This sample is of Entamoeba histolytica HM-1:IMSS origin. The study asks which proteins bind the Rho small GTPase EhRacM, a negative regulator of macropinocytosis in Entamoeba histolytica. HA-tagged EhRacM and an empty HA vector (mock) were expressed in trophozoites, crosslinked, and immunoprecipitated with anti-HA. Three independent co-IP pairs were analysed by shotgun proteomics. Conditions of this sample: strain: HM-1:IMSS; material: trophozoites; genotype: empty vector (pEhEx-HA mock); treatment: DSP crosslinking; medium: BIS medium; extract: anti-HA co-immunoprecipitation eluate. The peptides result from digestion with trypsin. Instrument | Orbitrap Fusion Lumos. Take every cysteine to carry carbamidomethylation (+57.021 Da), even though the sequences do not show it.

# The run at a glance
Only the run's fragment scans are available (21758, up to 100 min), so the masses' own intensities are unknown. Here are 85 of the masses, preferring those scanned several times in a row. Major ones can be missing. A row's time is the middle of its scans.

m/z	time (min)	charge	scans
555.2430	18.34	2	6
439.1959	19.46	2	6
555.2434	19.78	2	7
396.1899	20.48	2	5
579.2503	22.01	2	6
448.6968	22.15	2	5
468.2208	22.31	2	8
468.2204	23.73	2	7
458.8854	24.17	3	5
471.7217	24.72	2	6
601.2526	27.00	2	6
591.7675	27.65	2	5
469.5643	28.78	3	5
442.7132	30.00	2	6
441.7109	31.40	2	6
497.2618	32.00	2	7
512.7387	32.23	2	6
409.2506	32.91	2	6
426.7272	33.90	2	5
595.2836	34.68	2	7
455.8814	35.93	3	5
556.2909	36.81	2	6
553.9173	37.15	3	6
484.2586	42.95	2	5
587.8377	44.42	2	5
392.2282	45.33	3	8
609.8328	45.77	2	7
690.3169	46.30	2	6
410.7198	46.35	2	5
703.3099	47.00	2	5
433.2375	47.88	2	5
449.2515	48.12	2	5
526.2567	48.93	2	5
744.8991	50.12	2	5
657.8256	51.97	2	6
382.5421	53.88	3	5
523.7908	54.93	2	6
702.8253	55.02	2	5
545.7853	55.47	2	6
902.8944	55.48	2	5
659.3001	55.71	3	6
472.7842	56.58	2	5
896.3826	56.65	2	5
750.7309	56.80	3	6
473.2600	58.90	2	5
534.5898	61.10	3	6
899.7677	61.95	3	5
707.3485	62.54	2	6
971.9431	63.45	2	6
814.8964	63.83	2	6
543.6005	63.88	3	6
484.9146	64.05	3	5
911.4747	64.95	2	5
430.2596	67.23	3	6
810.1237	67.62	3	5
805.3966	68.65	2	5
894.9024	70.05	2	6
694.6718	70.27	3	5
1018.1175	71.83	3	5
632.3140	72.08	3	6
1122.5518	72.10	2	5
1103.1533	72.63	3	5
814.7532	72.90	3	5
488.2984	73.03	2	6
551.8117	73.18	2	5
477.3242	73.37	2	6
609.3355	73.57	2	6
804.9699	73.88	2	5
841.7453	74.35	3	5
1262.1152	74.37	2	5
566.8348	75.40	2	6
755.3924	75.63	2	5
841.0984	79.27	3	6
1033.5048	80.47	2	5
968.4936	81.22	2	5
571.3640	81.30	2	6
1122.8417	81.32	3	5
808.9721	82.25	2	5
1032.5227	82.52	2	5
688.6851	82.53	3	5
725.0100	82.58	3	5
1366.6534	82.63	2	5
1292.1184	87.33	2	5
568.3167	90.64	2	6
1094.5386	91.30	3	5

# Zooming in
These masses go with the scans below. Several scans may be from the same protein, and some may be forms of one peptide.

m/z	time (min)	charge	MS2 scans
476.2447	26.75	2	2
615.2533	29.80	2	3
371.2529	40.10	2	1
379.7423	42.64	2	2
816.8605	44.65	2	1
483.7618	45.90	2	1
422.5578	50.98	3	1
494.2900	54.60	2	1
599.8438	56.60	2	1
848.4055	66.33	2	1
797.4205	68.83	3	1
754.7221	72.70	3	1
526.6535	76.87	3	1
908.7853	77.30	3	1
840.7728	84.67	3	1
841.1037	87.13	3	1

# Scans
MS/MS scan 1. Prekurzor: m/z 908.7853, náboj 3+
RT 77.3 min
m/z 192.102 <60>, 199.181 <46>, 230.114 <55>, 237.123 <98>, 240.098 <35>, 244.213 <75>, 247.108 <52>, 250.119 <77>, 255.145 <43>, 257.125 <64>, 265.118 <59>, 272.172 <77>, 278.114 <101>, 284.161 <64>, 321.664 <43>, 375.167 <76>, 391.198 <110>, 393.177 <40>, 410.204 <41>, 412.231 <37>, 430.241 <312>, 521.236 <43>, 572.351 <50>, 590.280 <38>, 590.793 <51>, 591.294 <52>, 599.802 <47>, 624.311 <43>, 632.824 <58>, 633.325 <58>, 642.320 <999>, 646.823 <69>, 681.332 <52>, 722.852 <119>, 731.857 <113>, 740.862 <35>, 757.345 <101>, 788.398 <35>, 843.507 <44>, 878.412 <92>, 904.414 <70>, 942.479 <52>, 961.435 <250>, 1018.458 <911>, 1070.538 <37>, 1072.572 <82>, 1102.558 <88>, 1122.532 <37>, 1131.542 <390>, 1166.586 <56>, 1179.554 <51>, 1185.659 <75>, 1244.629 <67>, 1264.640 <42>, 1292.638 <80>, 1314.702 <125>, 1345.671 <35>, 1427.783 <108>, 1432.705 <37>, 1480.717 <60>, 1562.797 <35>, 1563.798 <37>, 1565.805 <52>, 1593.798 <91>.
Fragment ions: TQ internal at 230.114, a2 at 237.123, b2-18 at 247.108, y2-17 at 255.145, QQ internal at 257.125, b2 at 265.118, y2 at 272.172, y6^2 at 321.664, b3-18 at 375.167, b3 at 393.177, y4-18 at 412.231, y4 at 430.241, b4 at 521.236, b11^2 at 590.280, y6-18 at 624.311, y6 at 642.320, b12^2 at 646.823, b13-18^2 at 681.332, b14-18^2 at 731.857, b14^2 at 740.862, y7 at 757.345, b15-18^2 at 788.398, b8 at 878.412, y8 at 904.414, y9 at 961.435, y10 at 1018.458, y22^2 at 1102.558, b10 at 1122.532, y11 at 1131.542, y23^2 at 1166.586, b11 at 1179.554, y12 at 1244.629, a12 at 1264.640, b12 at 1292.638, y13 at 1345.671, y14 at 1432.705, b14 at 1480.717, a15 at 1565.805, b15 at 1593.798
Putative peptide: YTQQGGSRPFGISTLIGGFDPDGTPR (0.99)
Apparently also in the isolation window: NYIIELNDSAIGLVQR (2+, m/z 909.49): b2 at 278.114, b3 at 391.198, y5 at 572.351, b5 at 633.325, y8 at 843.507, y10 at 1072.572, y11 at 1185.659, y12 at 1314.702, y13 at 1427.783

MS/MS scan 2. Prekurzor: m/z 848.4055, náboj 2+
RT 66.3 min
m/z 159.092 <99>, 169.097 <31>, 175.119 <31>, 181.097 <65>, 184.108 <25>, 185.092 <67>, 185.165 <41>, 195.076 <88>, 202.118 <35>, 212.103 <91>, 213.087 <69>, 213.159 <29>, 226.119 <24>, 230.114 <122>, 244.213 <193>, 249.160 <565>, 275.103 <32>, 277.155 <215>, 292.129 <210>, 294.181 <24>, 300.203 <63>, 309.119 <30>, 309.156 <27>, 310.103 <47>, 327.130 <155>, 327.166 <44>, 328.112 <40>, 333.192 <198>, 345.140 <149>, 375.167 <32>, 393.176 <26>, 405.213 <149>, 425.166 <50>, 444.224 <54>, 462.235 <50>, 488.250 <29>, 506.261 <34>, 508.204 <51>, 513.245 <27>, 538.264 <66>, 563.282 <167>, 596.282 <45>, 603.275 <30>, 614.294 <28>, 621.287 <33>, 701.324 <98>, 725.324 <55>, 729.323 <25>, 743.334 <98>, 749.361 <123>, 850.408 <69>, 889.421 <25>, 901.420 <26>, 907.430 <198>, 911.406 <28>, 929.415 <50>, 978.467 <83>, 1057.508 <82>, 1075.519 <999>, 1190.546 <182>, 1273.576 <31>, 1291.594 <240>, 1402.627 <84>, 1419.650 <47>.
Fragment ions: imm W at 159.092, PA internal at 169.097, DP-28 internal at 185.092, QT-28 internal at 202.118, QT-18 internal at 212.103, DP internal at 213.087, PAG internal at 226.119, QT internal at 230.114, a2 at 249.160, b2 at 277.155, YQ internal at 292.129, QTD-18 internal at 327.130, PAGT internal at 327.166, y2 at 333.192, QTD internal at 345.140, YQT-18 internal at 375.167, YQT internal at 393.176, b3 at 405.213, y3-18 at 444.224, y3 at 462.235, b4-18 at 488.250, b4 at 506.261, YQTD internal at 508.204, PAGTW internal at 513.245, y9^2 at 538.264, y4 at 563.282, b5-18 at 603.275, PAGTWT internal at 614.294, b5 at 621.287, y5 at 749.361, y6 at 850.408, y7-18 at 889.421, y7 at 907.430, y8 at 978.467, y9-18 at 1057.508, y9 at 1075.519, y10 at 1190.546, y11-18 at 1273.576, y11 at 1291.594, y12-17 at 1402.627, y12 at 1419.650
Putative peptide: LYQTDPAGTWTEWK (0.99)

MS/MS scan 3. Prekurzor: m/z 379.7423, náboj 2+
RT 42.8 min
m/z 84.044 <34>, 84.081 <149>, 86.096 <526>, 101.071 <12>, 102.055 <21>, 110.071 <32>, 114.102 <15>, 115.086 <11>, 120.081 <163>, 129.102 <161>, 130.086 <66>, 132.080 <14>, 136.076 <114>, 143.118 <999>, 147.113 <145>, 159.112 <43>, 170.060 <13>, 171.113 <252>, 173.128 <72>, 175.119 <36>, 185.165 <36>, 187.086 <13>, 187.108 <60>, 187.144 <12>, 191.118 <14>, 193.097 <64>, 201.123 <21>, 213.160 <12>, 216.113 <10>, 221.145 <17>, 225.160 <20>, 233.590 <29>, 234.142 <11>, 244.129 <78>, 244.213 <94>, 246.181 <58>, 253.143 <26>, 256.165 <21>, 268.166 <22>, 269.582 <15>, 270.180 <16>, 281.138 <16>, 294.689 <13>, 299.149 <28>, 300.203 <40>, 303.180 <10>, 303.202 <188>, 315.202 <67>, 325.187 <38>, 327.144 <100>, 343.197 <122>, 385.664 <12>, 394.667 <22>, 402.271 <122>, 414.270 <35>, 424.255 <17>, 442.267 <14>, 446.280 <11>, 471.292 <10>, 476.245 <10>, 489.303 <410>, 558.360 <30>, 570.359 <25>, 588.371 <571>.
Fragment ions: imm K-17 at 84.081, imm L/I at 86.096, y1-18 at 129.102, y1-17 at 130.086, a2 at 143.118, y1 at 147.113, VS-28 internal at 159.112, b2 at 171.113, LV-28 internal at 185.165, VS internal at 187.108, LV internal at 213.160, SVG internal at 244.129, y2 at 246.181, VGV internal at 256.165, b3 at 270.180, y6^2 at 294.689, y3 at 303.202, VSVG internal at 343.197, y4 at 402.271, y5-18 at 471.292, y5 at 489.303, y6-18 at 570.359, y6 at 588.371
Putative peptide: GLVSVGVK (0.99)

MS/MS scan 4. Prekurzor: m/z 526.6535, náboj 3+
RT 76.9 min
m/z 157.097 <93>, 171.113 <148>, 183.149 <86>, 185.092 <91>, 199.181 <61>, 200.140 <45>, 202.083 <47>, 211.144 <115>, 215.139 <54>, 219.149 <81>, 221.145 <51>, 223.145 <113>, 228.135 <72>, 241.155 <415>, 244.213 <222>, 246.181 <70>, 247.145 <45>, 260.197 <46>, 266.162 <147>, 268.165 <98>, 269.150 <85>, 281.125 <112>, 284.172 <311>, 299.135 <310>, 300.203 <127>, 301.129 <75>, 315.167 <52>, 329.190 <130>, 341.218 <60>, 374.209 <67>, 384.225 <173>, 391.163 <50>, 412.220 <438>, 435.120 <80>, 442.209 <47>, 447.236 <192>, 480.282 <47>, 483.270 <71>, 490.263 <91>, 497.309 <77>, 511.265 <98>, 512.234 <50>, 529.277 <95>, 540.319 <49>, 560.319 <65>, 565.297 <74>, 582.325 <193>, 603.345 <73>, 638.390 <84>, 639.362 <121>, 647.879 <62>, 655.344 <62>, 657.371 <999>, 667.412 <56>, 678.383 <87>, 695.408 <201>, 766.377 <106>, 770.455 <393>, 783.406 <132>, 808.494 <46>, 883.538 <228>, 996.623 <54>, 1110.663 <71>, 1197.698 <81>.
Fragment ions: PS-28 internal at 157.097, b2 at 171.113, IP-28 internal at 183.149, PS internal at 185.092, NL-28 internal at 200.140, SN internal at 202.083, IP internal at 211.144, NL internal at 228.135, y2-18 at 266.162, GIP internal at 268.165, PSN-18 internal at 281.125, y2 at 284.172, PSN internal at 299.135, YH internal at 301.129, SNL internal at 315.167, y5^2 at 329.190, NLI internal at 341.218, PLY internal at 374.209, IPSN internal at 412.220, y3 at 447.236, PLYH internal at 511.265, y4 at 560.319, b6-17 at 565.297, b6 at 582.325, PSNLII internal at 638.390, y11-17^2 at 639.362, y11^2 at 647.879, y5 at 657.371, a7 at 667.412, b7-17 at 678.383, b7 at 695.408, y6 at 770.455, b8 at 808.494, y7 at 883.538, y8 at 996.623, y9 at 1110.663, y10 at 1197.698
Putative peptide: LGIPSNLIIPLYHK (0.99)

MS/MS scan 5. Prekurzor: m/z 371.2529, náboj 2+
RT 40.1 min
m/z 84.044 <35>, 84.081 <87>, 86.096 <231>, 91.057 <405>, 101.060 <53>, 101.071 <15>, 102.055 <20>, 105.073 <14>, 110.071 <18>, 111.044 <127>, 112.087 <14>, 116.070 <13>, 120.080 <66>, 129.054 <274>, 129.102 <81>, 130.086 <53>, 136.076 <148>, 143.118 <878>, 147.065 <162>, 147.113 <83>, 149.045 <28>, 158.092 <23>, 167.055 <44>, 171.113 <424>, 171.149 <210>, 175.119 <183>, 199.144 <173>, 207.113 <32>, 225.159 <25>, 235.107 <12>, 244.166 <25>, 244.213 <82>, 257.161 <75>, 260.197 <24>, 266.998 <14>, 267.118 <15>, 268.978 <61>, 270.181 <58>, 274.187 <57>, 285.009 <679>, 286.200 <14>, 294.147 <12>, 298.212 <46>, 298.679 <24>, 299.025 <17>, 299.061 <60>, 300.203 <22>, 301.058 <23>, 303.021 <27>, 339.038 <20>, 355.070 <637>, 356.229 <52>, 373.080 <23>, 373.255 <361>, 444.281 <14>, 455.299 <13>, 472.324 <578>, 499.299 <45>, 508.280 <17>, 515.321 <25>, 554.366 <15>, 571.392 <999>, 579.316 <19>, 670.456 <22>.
Fragment ions: imm R-17 at 112.087, a2 at 143.118, y1-17 at 158.092, b2 at 171.113, VV-28 internal at 171.149, y1 at 175.119, VV internal at 199.144, y2-17 at 257.161, b3 at 270.181, y2 at 274.187, y5^2 at 286.200, VVV internal at 298.212, y3-17 at 356.229, y3 at 373.255, y4-17 at 455.299, y4 at 472.324, y5-17 at 554.366, y5 at 571.392, y6 at 670.456
Putative peptide: AVVVVVR (0.99)

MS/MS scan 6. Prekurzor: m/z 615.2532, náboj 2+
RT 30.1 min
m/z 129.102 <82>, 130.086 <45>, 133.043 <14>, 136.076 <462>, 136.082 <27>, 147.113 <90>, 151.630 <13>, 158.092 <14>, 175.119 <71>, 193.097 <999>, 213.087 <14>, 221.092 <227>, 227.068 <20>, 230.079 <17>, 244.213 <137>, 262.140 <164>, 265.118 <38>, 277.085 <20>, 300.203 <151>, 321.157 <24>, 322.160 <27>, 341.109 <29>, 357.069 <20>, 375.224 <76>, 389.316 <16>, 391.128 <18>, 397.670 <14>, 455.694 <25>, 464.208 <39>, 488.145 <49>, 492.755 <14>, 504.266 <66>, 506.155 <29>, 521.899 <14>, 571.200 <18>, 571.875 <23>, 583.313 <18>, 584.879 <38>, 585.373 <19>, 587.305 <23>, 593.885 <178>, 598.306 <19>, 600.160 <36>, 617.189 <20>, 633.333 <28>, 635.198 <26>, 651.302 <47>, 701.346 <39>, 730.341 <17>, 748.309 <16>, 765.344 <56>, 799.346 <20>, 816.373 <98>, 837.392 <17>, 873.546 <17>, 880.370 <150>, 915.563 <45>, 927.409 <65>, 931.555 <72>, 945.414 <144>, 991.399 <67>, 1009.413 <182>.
Fragment ions: y1-18 at 129.102, y1-17 at 130.086, imm Y at 136.076, y1 at 147.113, a2 at 193.097, b2 at 221.092, DN internal at 230.079, y2 at 262.140, M(ox)E internal at 277.085, y3 at 375.224, NM(ox)E internal at 391.128, y4 at 504.266, EDNM(ox) internal at 506.155, y5-64 at 587.305, y5 at 651.302, y6-64 at 701.346, y6 at 765.344, y7-64 at 816.373, y7 at 880.370, y8-64 at 945.414, y8-18 at 991.399, y8 at 1009.413
Putative peptide: GYEDNM(ox)EIDK (0.99)

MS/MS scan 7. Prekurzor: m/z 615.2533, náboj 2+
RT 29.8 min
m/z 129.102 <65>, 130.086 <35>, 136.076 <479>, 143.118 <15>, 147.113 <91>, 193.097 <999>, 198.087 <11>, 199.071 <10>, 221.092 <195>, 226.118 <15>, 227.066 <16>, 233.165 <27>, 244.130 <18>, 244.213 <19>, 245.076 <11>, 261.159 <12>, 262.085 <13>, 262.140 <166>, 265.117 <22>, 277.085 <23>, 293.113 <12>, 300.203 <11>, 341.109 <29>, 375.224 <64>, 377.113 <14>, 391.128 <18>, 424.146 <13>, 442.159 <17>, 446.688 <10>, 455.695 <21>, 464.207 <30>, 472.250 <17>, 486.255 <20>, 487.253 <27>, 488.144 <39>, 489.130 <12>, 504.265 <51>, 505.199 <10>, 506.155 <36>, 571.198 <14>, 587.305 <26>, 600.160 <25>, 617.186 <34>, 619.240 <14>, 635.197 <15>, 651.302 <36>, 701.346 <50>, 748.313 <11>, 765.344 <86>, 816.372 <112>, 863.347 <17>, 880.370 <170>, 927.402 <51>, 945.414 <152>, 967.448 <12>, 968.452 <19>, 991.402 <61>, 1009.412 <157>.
The same precursor as scan 6 and at about the same time. Recurring here: that scan's y1, y2, y3, y4, y5, y6, y7 and y8.
Fragment ions: y1-18 at 129.102, y1-17 at 130.086, imm Y at 136.076, y1 at 147.113, a2 at 193.097, b2 at 221.092, ED-18 internal at 227.066, y2-18 at 244.130, ED internal at 245.076, NM(ox) internal at 262.085, y2 at 262.140, YE-28 internal at 265.117, M(ox)E internal at 277.085, YE internal at 293.113, y3 at 375.224, DNM(ox) internal at 377.113, NM(ox)E internal at 391.128, y4-18 at 486.255, y4 at 504.265, M(ox)EID internal at 505.199, EDNM(ox) internal at 506.155, y5-64 at 587.305, y5 at 651.302, y6-64 at 701.346, y6-17 at 748.313, y6 at 765.344, y7-64 at 816.372, y7-17 at 863.347, y7 at 880.370, y8-64 at 945.414, y8-18 at 991.402, y8 at 1009.412
Putative peptide: GYEDNM(ox)EIDK (0.99)

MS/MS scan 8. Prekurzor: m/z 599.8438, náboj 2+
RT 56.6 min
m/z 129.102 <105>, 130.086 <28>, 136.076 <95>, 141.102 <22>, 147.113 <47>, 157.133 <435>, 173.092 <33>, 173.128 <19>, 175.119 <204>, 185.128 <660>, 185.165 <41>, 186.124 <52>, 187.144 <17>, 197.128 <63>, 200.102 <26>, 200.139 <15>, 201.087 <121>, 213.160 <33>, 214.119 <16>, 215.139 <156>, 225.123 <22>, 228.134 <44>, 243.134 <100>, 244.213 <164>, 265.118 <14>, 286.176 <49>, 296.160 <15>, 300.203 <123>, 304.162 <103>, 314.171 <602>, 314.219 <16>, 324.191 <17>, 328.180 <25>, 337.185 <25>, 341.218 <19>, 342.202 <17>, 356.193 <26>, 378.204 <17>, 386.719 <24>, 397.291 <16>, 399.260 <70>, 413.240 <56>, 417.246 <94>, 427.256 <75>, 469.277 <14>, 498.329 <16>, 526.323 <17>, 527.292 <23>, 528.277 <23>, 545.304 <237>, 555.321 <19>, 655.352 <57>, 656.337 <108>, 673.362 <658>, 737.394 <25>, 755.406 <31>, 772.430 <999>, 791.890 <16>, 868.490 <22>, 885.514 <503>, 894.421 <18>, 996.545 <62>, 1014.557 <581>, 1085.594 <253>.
Fragment ions: a2 at 157.133, AE-28 internal at 173.092, y1 at 175.119, b2 at 185.128, IV-28 internal at 185.165, VQ-28 internal at 200.139, AE internal at 201.087, IV internal at 213.160, EI-28 internal at 215.139, EI-18 internal at 225.123, VQ internal at 228.134, EI internal at 243.134, a3 at 286.176, b3-18 at 296.160, y2 at 304.162, b3 at 314.171, EIV-18 internal at 324.191, y5-18^2 at 328.180, y5^2 at 337.185, IVQ internal at 341.218, EIV internal at 342.202, VQQ internal at 356.193, y6-17^2 at 378.204, y6^2 at 386.719, a4 at 399.260, AEIV internal at 413.240, y3 at 417.246, b4 at 427.256, IVQQ internal at 469.277, a5 at 498.329, b5 at 526.323, y4-18 at 527.292, y4-17 at 528.277, y4 at 545.304, y5-18 at 655.352, y5-17 at 656.337, y5 at 673.362, y6-17 at 755.406, y6 at 772.430, y7-17 at 868.490, y7 at 885.514, y8-18 at 996.545, y8 at 1014.557, y9 at 1085.594
Putative peptide: LAEIVQQIER (0.99)

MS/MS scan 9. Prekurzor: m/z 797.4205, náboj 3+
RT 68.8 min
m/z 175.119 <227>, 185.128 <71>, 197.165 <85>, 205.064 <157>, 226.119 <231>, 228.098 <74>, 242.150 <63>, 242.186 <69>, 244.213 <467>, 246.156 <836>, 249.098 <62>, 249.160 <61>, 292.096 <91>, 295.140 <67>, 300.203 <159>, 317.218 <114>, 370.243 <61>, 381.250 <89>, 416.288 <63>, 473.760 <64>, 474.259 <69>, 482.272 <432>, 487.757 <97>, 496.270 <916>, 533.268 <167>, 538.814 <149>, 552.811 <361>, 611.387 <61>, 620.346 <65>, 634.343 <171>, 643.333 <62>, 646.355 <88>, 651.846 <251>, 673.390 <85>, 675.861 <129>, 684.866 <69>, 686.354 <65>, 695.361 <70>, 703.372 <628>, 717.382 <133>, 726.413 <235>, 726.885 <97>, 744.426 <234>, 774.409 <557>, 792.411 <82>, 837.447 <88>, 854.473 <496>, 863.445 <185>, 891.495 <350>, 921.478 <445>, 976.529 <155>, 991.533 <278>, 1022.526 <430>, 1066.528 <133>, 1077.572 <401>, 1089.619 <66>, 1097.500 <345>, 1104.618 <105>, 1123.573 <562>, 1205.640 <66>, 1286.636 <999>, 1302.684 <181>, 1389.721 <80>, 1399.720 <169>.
Fragment ions: y1 at 175.119, IQ internal at 242.150, b2 at 242.186, y2 at 246.156, b3 at 370.243, b8-17^2 at 487.757, b8^2 at 496.270, y5 at 533.268, b9^2 at 552.811, b5 at 611.387, b10^2 at 634.343, y6 at 646.355, b11-18^2 at 675.861, b11^2 at 684.866, y7 at 703.372, b6 at 726.413, y8 at 774.409, b7-17 at 837.447, b7 at 854.473, y9 at 921.478, b8 at 991.533, y10 at 1022.526, y19-17^2 at 1066.528, b9 at 1104.618, y11 at 1123.573, y12 at 1286.636, y13 at 1399.720
Putative peptide: KIQQIDQHIYTTFAGLTADAR (0.99)

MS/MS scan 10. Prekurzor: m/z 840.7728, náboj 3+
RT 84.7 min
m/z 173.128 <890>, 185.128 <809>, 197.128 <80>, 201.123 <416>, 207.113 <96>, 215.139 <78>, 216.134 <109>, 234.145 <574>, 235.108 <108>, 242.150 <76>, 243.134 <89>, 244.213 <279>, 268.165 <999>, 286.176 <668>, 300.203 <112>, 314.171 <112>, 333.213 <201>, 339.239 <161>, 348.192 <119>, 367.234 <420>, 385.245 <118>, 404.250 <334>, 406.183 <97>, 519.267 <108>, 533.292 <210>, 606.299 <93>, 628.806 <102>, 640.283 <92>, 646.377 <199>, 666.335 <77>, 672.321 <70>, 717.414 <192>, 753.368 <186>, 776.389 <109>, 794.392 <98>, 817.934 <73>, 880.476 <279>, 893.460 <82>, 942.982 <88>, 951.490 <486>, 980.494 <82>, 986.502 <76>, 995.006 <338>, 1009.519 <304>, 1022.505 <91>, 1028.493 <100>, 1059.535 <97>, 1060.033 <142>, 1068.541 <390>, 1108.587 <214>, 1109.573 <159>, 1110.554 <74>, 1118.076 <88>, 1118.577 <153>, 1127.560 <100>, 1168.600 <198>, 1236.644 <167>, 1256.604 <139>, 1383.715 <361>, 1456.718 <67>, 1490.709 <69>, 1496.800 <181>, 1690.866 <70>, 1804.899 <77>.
Fragment ions: TV-28 internal at 173.128, b2 at 185.128, IT-18 internal at 197.128, TV internal at 201.123, FS-28 internal at 207.113, IT internal at 215.139, y2-18 at 216.134, y2 at 234.145, FS internal at 235.108, LE internal at 243.134, b3-18 at 268.165, b3 at 286.176, ALE internal at 314.171, y3 at 333.213, TVF internal at 348.192, b4-18 at 367.234, b4 at 385.245, y4 at 404.250, PNGH internal at 406.183, PNGHL internal at 519.267, y5 at 533.292, y6 at 646.377, PNGHLF internal at 666.335, y7 at 717.414, y8 at 880.476, b16-18^2 at 893.460, y17-17^2 at 942.982, y17^2 at 951.490, y18-17^2 at 986.502, y18^2 at 995.006, y9 at 1009.519, y19-18^2 at 1059.535, y19-17^2 at 1060.033, y19^2 at 1068.541, y10 at 1108.587, y20^2 at 1118.076, y20^2 13C at 1118.577, y21^2 at 1168.600, y11 at 1236.644, y12 at 1383.715, y13 at 1496.800, y15 at 1690.866
Putative peptide: AITVFSPNGHLFQVEYALEAVSK (0.99)

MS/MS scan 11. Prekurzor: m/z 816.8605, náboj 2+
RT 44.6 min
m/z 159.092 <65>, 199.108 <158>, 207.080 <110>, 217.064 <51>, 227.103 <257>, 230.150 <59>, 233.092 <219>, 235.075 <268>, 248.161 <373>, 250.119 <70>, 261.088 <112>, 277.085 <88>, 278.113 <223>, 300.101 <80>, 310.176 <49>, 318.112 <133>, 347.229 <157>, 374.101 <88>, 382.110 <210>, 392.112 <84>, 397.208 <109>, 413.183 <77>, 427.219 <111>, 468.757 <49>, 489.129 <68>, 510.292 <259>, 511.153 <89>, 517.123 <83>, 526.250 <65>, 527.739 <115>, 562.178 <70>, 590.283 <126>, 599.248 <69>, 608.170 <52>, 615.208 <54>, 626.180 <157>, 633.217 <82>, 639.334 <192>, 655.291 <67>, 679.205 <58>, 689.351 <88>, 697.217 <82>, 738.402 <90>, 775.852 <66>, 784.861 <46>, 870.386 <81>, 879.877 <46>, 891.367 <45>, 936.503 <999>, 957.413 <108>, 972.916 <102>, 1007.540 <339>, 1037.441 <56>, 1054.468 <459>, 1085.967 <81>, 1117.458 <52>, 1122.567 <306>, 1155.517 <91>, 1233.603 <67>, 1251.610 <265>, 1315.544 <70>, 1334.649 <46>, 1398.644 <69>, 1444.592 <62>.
Fragment ions: PT internal at 199.108, a2 at 207.080, b2-18 at 217.064, y2-18 at 230.150, b2 at 235.075, y2 at 248.161, M(ox)E internal at 277.085, b3-64 at 318.112, y3 at 347.229, M(ox)ED-18 internal at 374.101, b3 at 382.110, M(ox)ED internal at 392.112, PTVE internal at 427.219, y8^2 at 468.757, y4 at 510.292, b4 at 511.153, b5-64 at 562.178, PTVEY internal at 590.283, b5-18 at 608.170, b5 at 626.180, b6-64 at 633.217, y5 at 639.334, b6-18 at 679.205, PTVEYV internal at 689.351, b6 at 697.217, y6 at 738.402, prec-64^2 at 784.861, y8 at 936.503, y9 at 1007.540, y10 at 1122.567, y11-18 at 1233.603, y11 at 1251.610, y12-64 at 1334.649, y12 at 1398.644
Putative peptide: M(ox)SM(ox)EDAPTVEYVTK (0.99)
Apparently also in the isolation window: YNPEWADKECTPSSQEESYK (3+, m/z 816.68): b2 at 278.113, y2 at 310.176, y3 at 397.208, y4 at 526.250, y5 at 655.291, y7 at 870.386, y8 at 957.413, y9 at 1054.468, y10 at 1155.517, y11 at 1315.544, y12 at 1444.592

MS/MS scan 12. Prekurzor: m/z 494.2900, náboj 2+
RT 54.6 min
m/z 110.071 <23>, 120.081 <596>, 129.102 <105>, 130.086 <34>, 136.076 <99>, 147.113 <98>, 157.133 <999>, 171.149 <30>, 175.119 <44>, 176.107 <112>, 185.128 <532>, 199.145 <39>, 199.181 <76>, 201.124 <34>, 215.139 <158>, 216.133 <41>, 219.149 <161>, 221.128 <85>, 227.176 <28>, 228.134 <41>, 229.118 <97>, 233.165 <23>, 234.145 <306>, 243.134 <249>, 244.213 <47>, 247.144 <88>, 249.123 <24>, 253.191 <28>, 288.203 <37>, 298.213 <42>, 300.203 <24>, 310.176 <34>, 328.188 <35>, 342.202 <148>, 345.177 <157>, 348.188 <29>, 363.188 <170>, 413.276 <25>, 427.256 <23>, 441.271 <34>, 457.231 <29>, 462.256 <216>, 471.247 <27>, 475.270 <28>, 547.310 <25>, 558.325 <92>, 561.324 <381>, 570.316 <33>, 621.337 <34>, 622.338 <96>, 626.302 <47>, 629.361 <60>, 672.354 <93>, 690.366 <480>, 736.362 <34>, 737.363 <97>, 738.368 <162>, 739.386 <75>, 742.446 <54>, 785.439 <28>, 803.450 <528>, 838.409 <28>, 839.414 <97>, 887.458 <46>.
Fragment ions: y1-18 at 129.102, y1-17 at 130.086, y1 at 147.113, a2 at 157.133, VV-28 internal at 171.149, b2 at 185.128, VV internal at 199.145, LL-28 internal at 199.181, EV-28 internal at 201.124, LE-28 internal at 215.139, y2-18 at 216.133, LL internal at 227.176, EV internal at 229.118, y2 at 234.145, LE internal at 243.134, b3 at 298.213, EVV-18 internal at 310.176, EVV internal at 328.188, LEV internal at 342.202, y3-18 at 345.177, y3 at 363.188, b4 at 427.256, LEVV internal at 441.271, EVVE internal at 457.231, y4 at 462.256, y5 at 561.324, y6-18 at 672.354, y6 at 690.366, y7-18 at 785.439, y7 at 803.450
Putative peptide: ALLEVVESK (0.99)

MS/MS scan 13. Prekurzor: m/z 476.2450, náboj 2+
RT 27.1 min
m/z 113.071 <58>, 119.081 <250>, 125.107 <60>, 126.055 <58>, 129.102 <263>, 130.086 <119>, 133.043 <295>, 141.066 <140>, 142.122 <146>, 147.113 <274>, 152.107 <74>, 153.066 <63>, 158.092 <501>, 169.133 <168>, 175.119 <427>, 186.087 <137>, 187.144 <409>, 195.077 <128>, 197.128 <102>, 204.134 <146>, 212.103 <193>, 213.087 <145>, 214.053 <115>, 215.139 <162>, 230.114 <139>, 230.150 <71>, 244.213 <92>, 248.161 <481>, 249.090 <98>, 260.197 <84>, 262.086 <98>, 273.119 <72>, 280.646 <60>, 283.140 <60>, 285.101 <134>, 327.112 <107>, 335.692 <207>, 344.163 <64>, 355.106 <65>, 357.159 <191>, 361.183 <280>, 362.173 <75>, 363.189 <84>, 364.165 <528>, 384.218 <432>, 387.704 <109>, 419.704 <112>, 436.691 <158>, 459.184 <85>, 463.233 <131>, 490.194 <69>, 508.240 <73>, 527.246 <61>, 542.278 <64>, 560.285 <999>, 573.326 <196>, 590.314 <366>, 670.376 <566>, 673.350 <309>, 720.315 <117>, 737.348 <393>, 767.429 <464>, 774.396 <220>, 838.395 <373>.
Fragment ions: y1-18 at 129.102, y1-17 at 130.086, y1 at 147.113, a2 at 187.144, b2-18 at 197.128, b2 at 215.139, y4-18^2 at 230.114, y2-18 at 230.150, y2 at 248.161, b3-18 at 344.163, b3 at 362.173, y3 at 363.189, y7-64^2 at 387.704, y7^2 at 419.704, M(ox)LND internal at 490.194, y5 at 590.314, y6-64 at 673.350, y6-17 at 720.315, y6 at 737.348, y7-64 at 774.396, y7 at 838.395
Putative peptide: LTM(ox)LNDTK (0.99)
Apparently also in the isolation window: NAPPPSELK (2+, m/z 476.76): b2 at 186.087, y2 at 260.197, b3 at 283.140, y5 at 573.326, y6 at 670.376, y7 at 767.429

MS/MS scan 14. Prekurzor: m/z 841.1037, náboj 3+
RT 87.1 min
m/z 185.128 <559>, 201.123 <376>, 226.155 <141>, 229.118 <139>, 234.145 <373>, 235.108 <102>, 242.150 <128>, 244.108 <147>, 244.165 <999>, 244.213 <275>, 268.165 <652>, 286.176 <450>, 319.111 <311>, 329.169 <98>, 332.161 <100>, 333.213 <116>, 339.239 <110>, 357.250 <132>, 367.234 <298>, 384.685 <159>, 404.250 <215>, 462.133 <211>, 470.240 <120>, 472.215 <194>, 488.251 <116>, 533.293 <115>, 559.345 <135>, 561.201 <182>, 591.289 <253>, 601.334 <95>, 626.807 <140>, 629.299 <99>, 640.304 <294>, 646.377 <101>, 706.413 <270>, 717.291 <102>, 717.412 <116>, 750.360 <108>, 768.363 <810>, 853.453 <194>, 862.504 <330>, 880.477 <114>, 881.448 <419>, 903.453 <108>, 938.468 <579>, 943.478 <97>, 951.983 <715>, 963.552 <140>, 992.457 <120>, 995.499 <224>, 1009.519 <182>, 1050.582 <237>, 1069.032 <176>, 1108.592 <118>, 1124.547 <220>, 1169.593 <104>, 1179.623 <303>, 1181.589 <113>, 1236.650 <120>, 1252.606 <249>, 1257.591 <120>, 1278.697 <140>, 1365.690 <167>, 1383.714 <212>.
Compared with scan 10, this peptide measures about 0.99 Da heavier. The peaks in common include that scan's y5, y6, y7, y8, y9, y10, y11 and y12. Shifted by that mass, divided by the ion's charge: that scan's y17^2 to 951.983, y18^2 to 995.499, y19^2 to 1069.032.
Fragment ions: b2 at 185.128, y2 at 234.145, b3-18 at 268.165, b3 at 286.176, FSP internal at 332.161, y3 at 333.213, b4-18 at 367.234, y4 at 404.250, y5 at 533.293, b6-18 at 601.334, y6 at 646.377, y7 at 717.412, y8 at 880.477, y16^2 at 903.453, b17^2 at 938.468, y17-17^2 at 943.478, y17^2 at 951.983, y18^2 at 995.499, y9 at 1009.519, y19^2 at 1069.032, y10 at 1108.592, y11 at 1236.650, y12 at 1383.714
Putative peptide: AITVFSPN(deam)GHLFQVEYALEAVSK (0.90)

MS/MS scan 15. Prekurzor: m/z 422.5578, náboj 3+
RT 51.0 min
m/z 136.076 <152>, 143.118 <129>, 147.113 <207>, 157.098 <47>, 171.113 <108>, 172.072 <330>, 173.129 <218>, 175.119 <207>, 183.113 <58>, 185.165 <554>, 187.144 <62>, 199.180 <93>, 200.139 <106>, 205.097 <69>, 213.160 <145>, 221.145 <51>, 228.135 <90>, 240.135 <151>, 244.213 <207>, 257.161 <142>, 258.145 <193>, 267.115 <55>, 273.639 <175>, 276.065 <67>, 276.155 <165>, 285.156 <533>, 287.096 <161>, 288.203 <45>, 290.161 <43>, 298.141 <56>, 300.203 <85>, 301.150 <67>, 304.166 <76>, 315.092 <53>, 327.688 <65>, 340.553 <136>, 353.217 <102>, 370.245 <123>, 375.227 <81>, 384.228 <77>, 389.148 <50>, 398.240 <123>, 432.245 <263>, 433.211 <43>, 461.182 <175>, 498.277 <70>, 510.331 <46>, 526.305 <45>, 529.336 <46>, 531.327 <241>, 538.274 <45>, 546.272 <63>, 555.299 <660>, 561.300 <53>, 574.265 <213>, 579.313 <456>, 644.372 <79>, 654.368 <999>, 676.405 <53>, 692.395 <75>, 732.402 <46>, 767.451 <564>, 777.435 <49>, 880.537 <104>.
Fragment ions: y1 at 147.113, y2-18 at 258.145, y2 at 276.155, y5^2 at 290.161, b3 at 301.150, y3 at 375.227, y4 at 432.245, b4 at 461.182, a5 at 546.272, y5-18 at 561.300, b5 at 574.265, y5 at 579.313, y6 at 692.395
Putative peptide: GKDCIIFGVEK (0.99)

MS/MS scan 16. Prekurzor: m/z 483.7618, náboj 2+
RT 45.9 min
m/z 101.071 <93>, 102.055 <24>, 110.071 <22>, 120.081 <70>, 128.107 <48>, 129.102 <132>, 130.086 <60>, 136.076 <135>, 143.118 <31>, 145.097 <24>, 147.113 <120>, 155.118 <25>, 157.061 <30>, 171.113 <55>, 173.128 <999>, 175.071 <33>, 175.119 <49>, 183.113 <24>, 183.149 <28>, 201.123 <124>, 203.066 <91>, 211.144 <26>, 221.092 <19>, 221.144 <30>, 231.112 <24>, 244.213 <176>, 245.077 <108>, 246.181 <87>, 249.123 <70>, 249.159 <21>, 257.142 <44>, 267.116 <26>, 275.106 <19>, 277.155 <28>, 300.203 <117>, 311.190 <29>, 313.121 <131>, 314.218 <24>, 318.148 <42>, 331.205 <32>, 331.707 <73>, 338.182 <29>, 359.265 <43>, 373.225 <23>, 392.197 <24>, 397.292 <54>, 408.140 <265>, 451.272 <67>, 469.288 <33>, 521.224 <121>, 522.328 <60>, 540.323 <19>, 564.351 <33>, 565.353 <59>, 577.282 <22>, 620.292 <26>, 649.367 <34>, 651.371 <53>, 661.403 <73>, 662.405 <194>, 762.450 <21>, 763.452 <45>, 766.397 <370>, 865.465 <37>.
Fragment ions: imm E at 102.055, y1-18 at 129.102, y1-17 at 130.086, imm Y at 136.076, y1 at 147.113, a2 at 173.128, b2-18 at 183.113, b2 at 201.123, DE internal at 245.077, y2 at 246.181, YL-28 internal at 249.159, YL internal at 277.155, y3 at 359.265, DEY internal at 408.140, DEYL internal at 521.224, y4 at 522.328, y5 at 651.371, y6 at 766.397, y7 at 865.465
Putative peptide: TVDEYLVK (0.99)

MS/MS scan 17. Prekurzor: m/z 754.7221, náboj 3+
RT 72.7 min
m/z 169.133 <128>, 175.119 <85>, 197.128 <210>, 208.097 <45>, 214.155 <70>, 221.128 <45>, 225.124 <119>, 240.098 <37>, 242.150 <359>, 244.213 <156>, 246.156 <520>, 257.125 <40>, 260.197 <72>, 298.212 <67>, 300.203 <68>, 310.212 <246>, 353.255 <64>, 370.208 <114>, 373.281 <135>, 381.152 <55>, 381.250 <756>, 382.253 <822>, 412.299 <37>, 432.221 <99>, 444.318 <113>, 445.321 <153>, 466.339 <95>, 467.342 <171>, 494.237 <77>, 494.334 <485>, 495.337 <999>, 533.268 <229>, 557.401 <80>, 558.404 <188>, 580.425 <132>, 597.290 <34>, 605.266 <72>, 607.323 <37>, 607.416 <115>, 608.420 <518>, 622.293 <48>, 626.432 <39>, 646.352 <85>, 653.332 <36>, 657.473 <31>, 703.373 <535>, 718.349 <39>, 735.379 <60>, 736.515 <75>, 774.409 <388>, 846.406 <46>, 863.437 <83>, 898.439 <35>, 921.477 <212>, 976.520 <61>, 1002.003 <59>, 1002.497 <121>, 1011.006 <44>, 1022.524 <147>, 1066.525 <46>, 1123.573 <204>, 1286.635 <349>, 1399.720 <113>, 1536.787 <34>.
Against scan 9, this peptide measures about 128.10 Da lighter. The peaks in common include scan 9's y6, y7, y8, y9, y10, y11, y12 and y13. Moved by the same mass: that scan's b3 to 242.150 (b2 here), b8 to 863.437 (b7 here), b9 to 976.520 (b8 here).
Fragment ions: y1 at 175.119, a2 at 214.155, b2-17 at 225.124, b2 at 242.150, y2 at 246.156, b3 at 370.208, DQH internal at 381.152, y4 at 432.221, IDQH internal at 494.237, y5 at 533.268, y6 at 646.352, y7 at 703.373, y8 at 774.409, b7-17 at 846.406, b7 at 863.437, y9 at 921.477, b8 at 976.520, y18-18^2 at 1002.003, y18-17^2 at 1002.497, y18^2 at 1011.006, y10 at 1022.524, y19-17^2 at 1066.525, y11 at 1123.573, y12 at 1286.635, y13 at 1399.720, y14 at 1536.787
Putative peptide: IQQIDQHIYTTFAGLTADAR (0.99)

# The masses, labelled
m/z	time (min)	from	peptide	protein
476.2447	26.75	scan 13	LTM(ox)LNDTK	Proteasome subunit alpha type (C4M3U5)
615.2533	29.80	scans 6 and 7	GYEDNM(ox)EIDK	Proteasome subunit alpha type (C4M3U5)
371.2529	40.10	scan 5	AVVVVVR	Proteasome subunit alpha type (C4M3U5)
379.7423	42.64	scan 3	GLVSVGVK	Proteasome subunit alpha type (C4M3U5)
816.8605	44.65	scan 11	M(ox)SM(ox)EDAPTVEYVTK	Proteasome subunit alpha type (C4M3U5)
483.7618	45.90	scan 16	TVDEYLVK	Proteasome subunit alpha type (C4M3U5)
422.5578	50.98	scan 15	GKDCIIFGVEK	Proteasome subunit alpha type (C4M3U5)
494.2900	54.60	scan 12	ALLEVVESK	Proteasome subunit alpha type (C4M3U5)
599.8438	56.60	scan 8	LAEIVQQIER	Proteasome subunit alpha type (C4M3U5)
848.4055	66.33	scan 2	LYQTDPAGTWTEWK	Proteasome subunit alpha type (C4M3U5)
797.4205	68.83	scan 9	KIQQIDQHIYTTFAGLTADAR	Proteasome subunit alpha type (C4M3U5)
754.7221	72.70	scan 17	IQQIDQHIYTTFAGLTADAR	Proteasome subunit alpha type (C4M3U5)
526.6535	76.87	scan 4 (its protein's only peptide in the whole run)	LGIPSNLIIPLYHK	Tubulin--tyrosine ligase-like protein 12 SET-like domain-containing protein (C4M2T0) (rests on one peptide)
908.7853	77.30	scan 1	YTQQGGSRPFGISTLIGGFDPDGTPR	Proteasome subunit alpha type (C4M3U5)
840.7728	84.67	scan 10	AITVFSPNGHLFQVEYALEAVSK	Proteasome subunit alpha type (C4M3U5)
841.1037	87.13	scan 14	AITVFSPN(deam)GHLFQVEYALEAVSK	Proteasome subunit alpha type (C4M3U5)

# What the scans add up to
- Scans 1, 2, 3, 5, 6, 7, 8, 9, 10, 11, 12, 13, 14, 15, 16 and 17: 14 peptides of Proteasome subunit alpha type (EHI_163650, C4M3U5). These scans cover residues 6-47, 61-81, 96-109, 118-157, 167-200 and 214-231 of its 245 residues.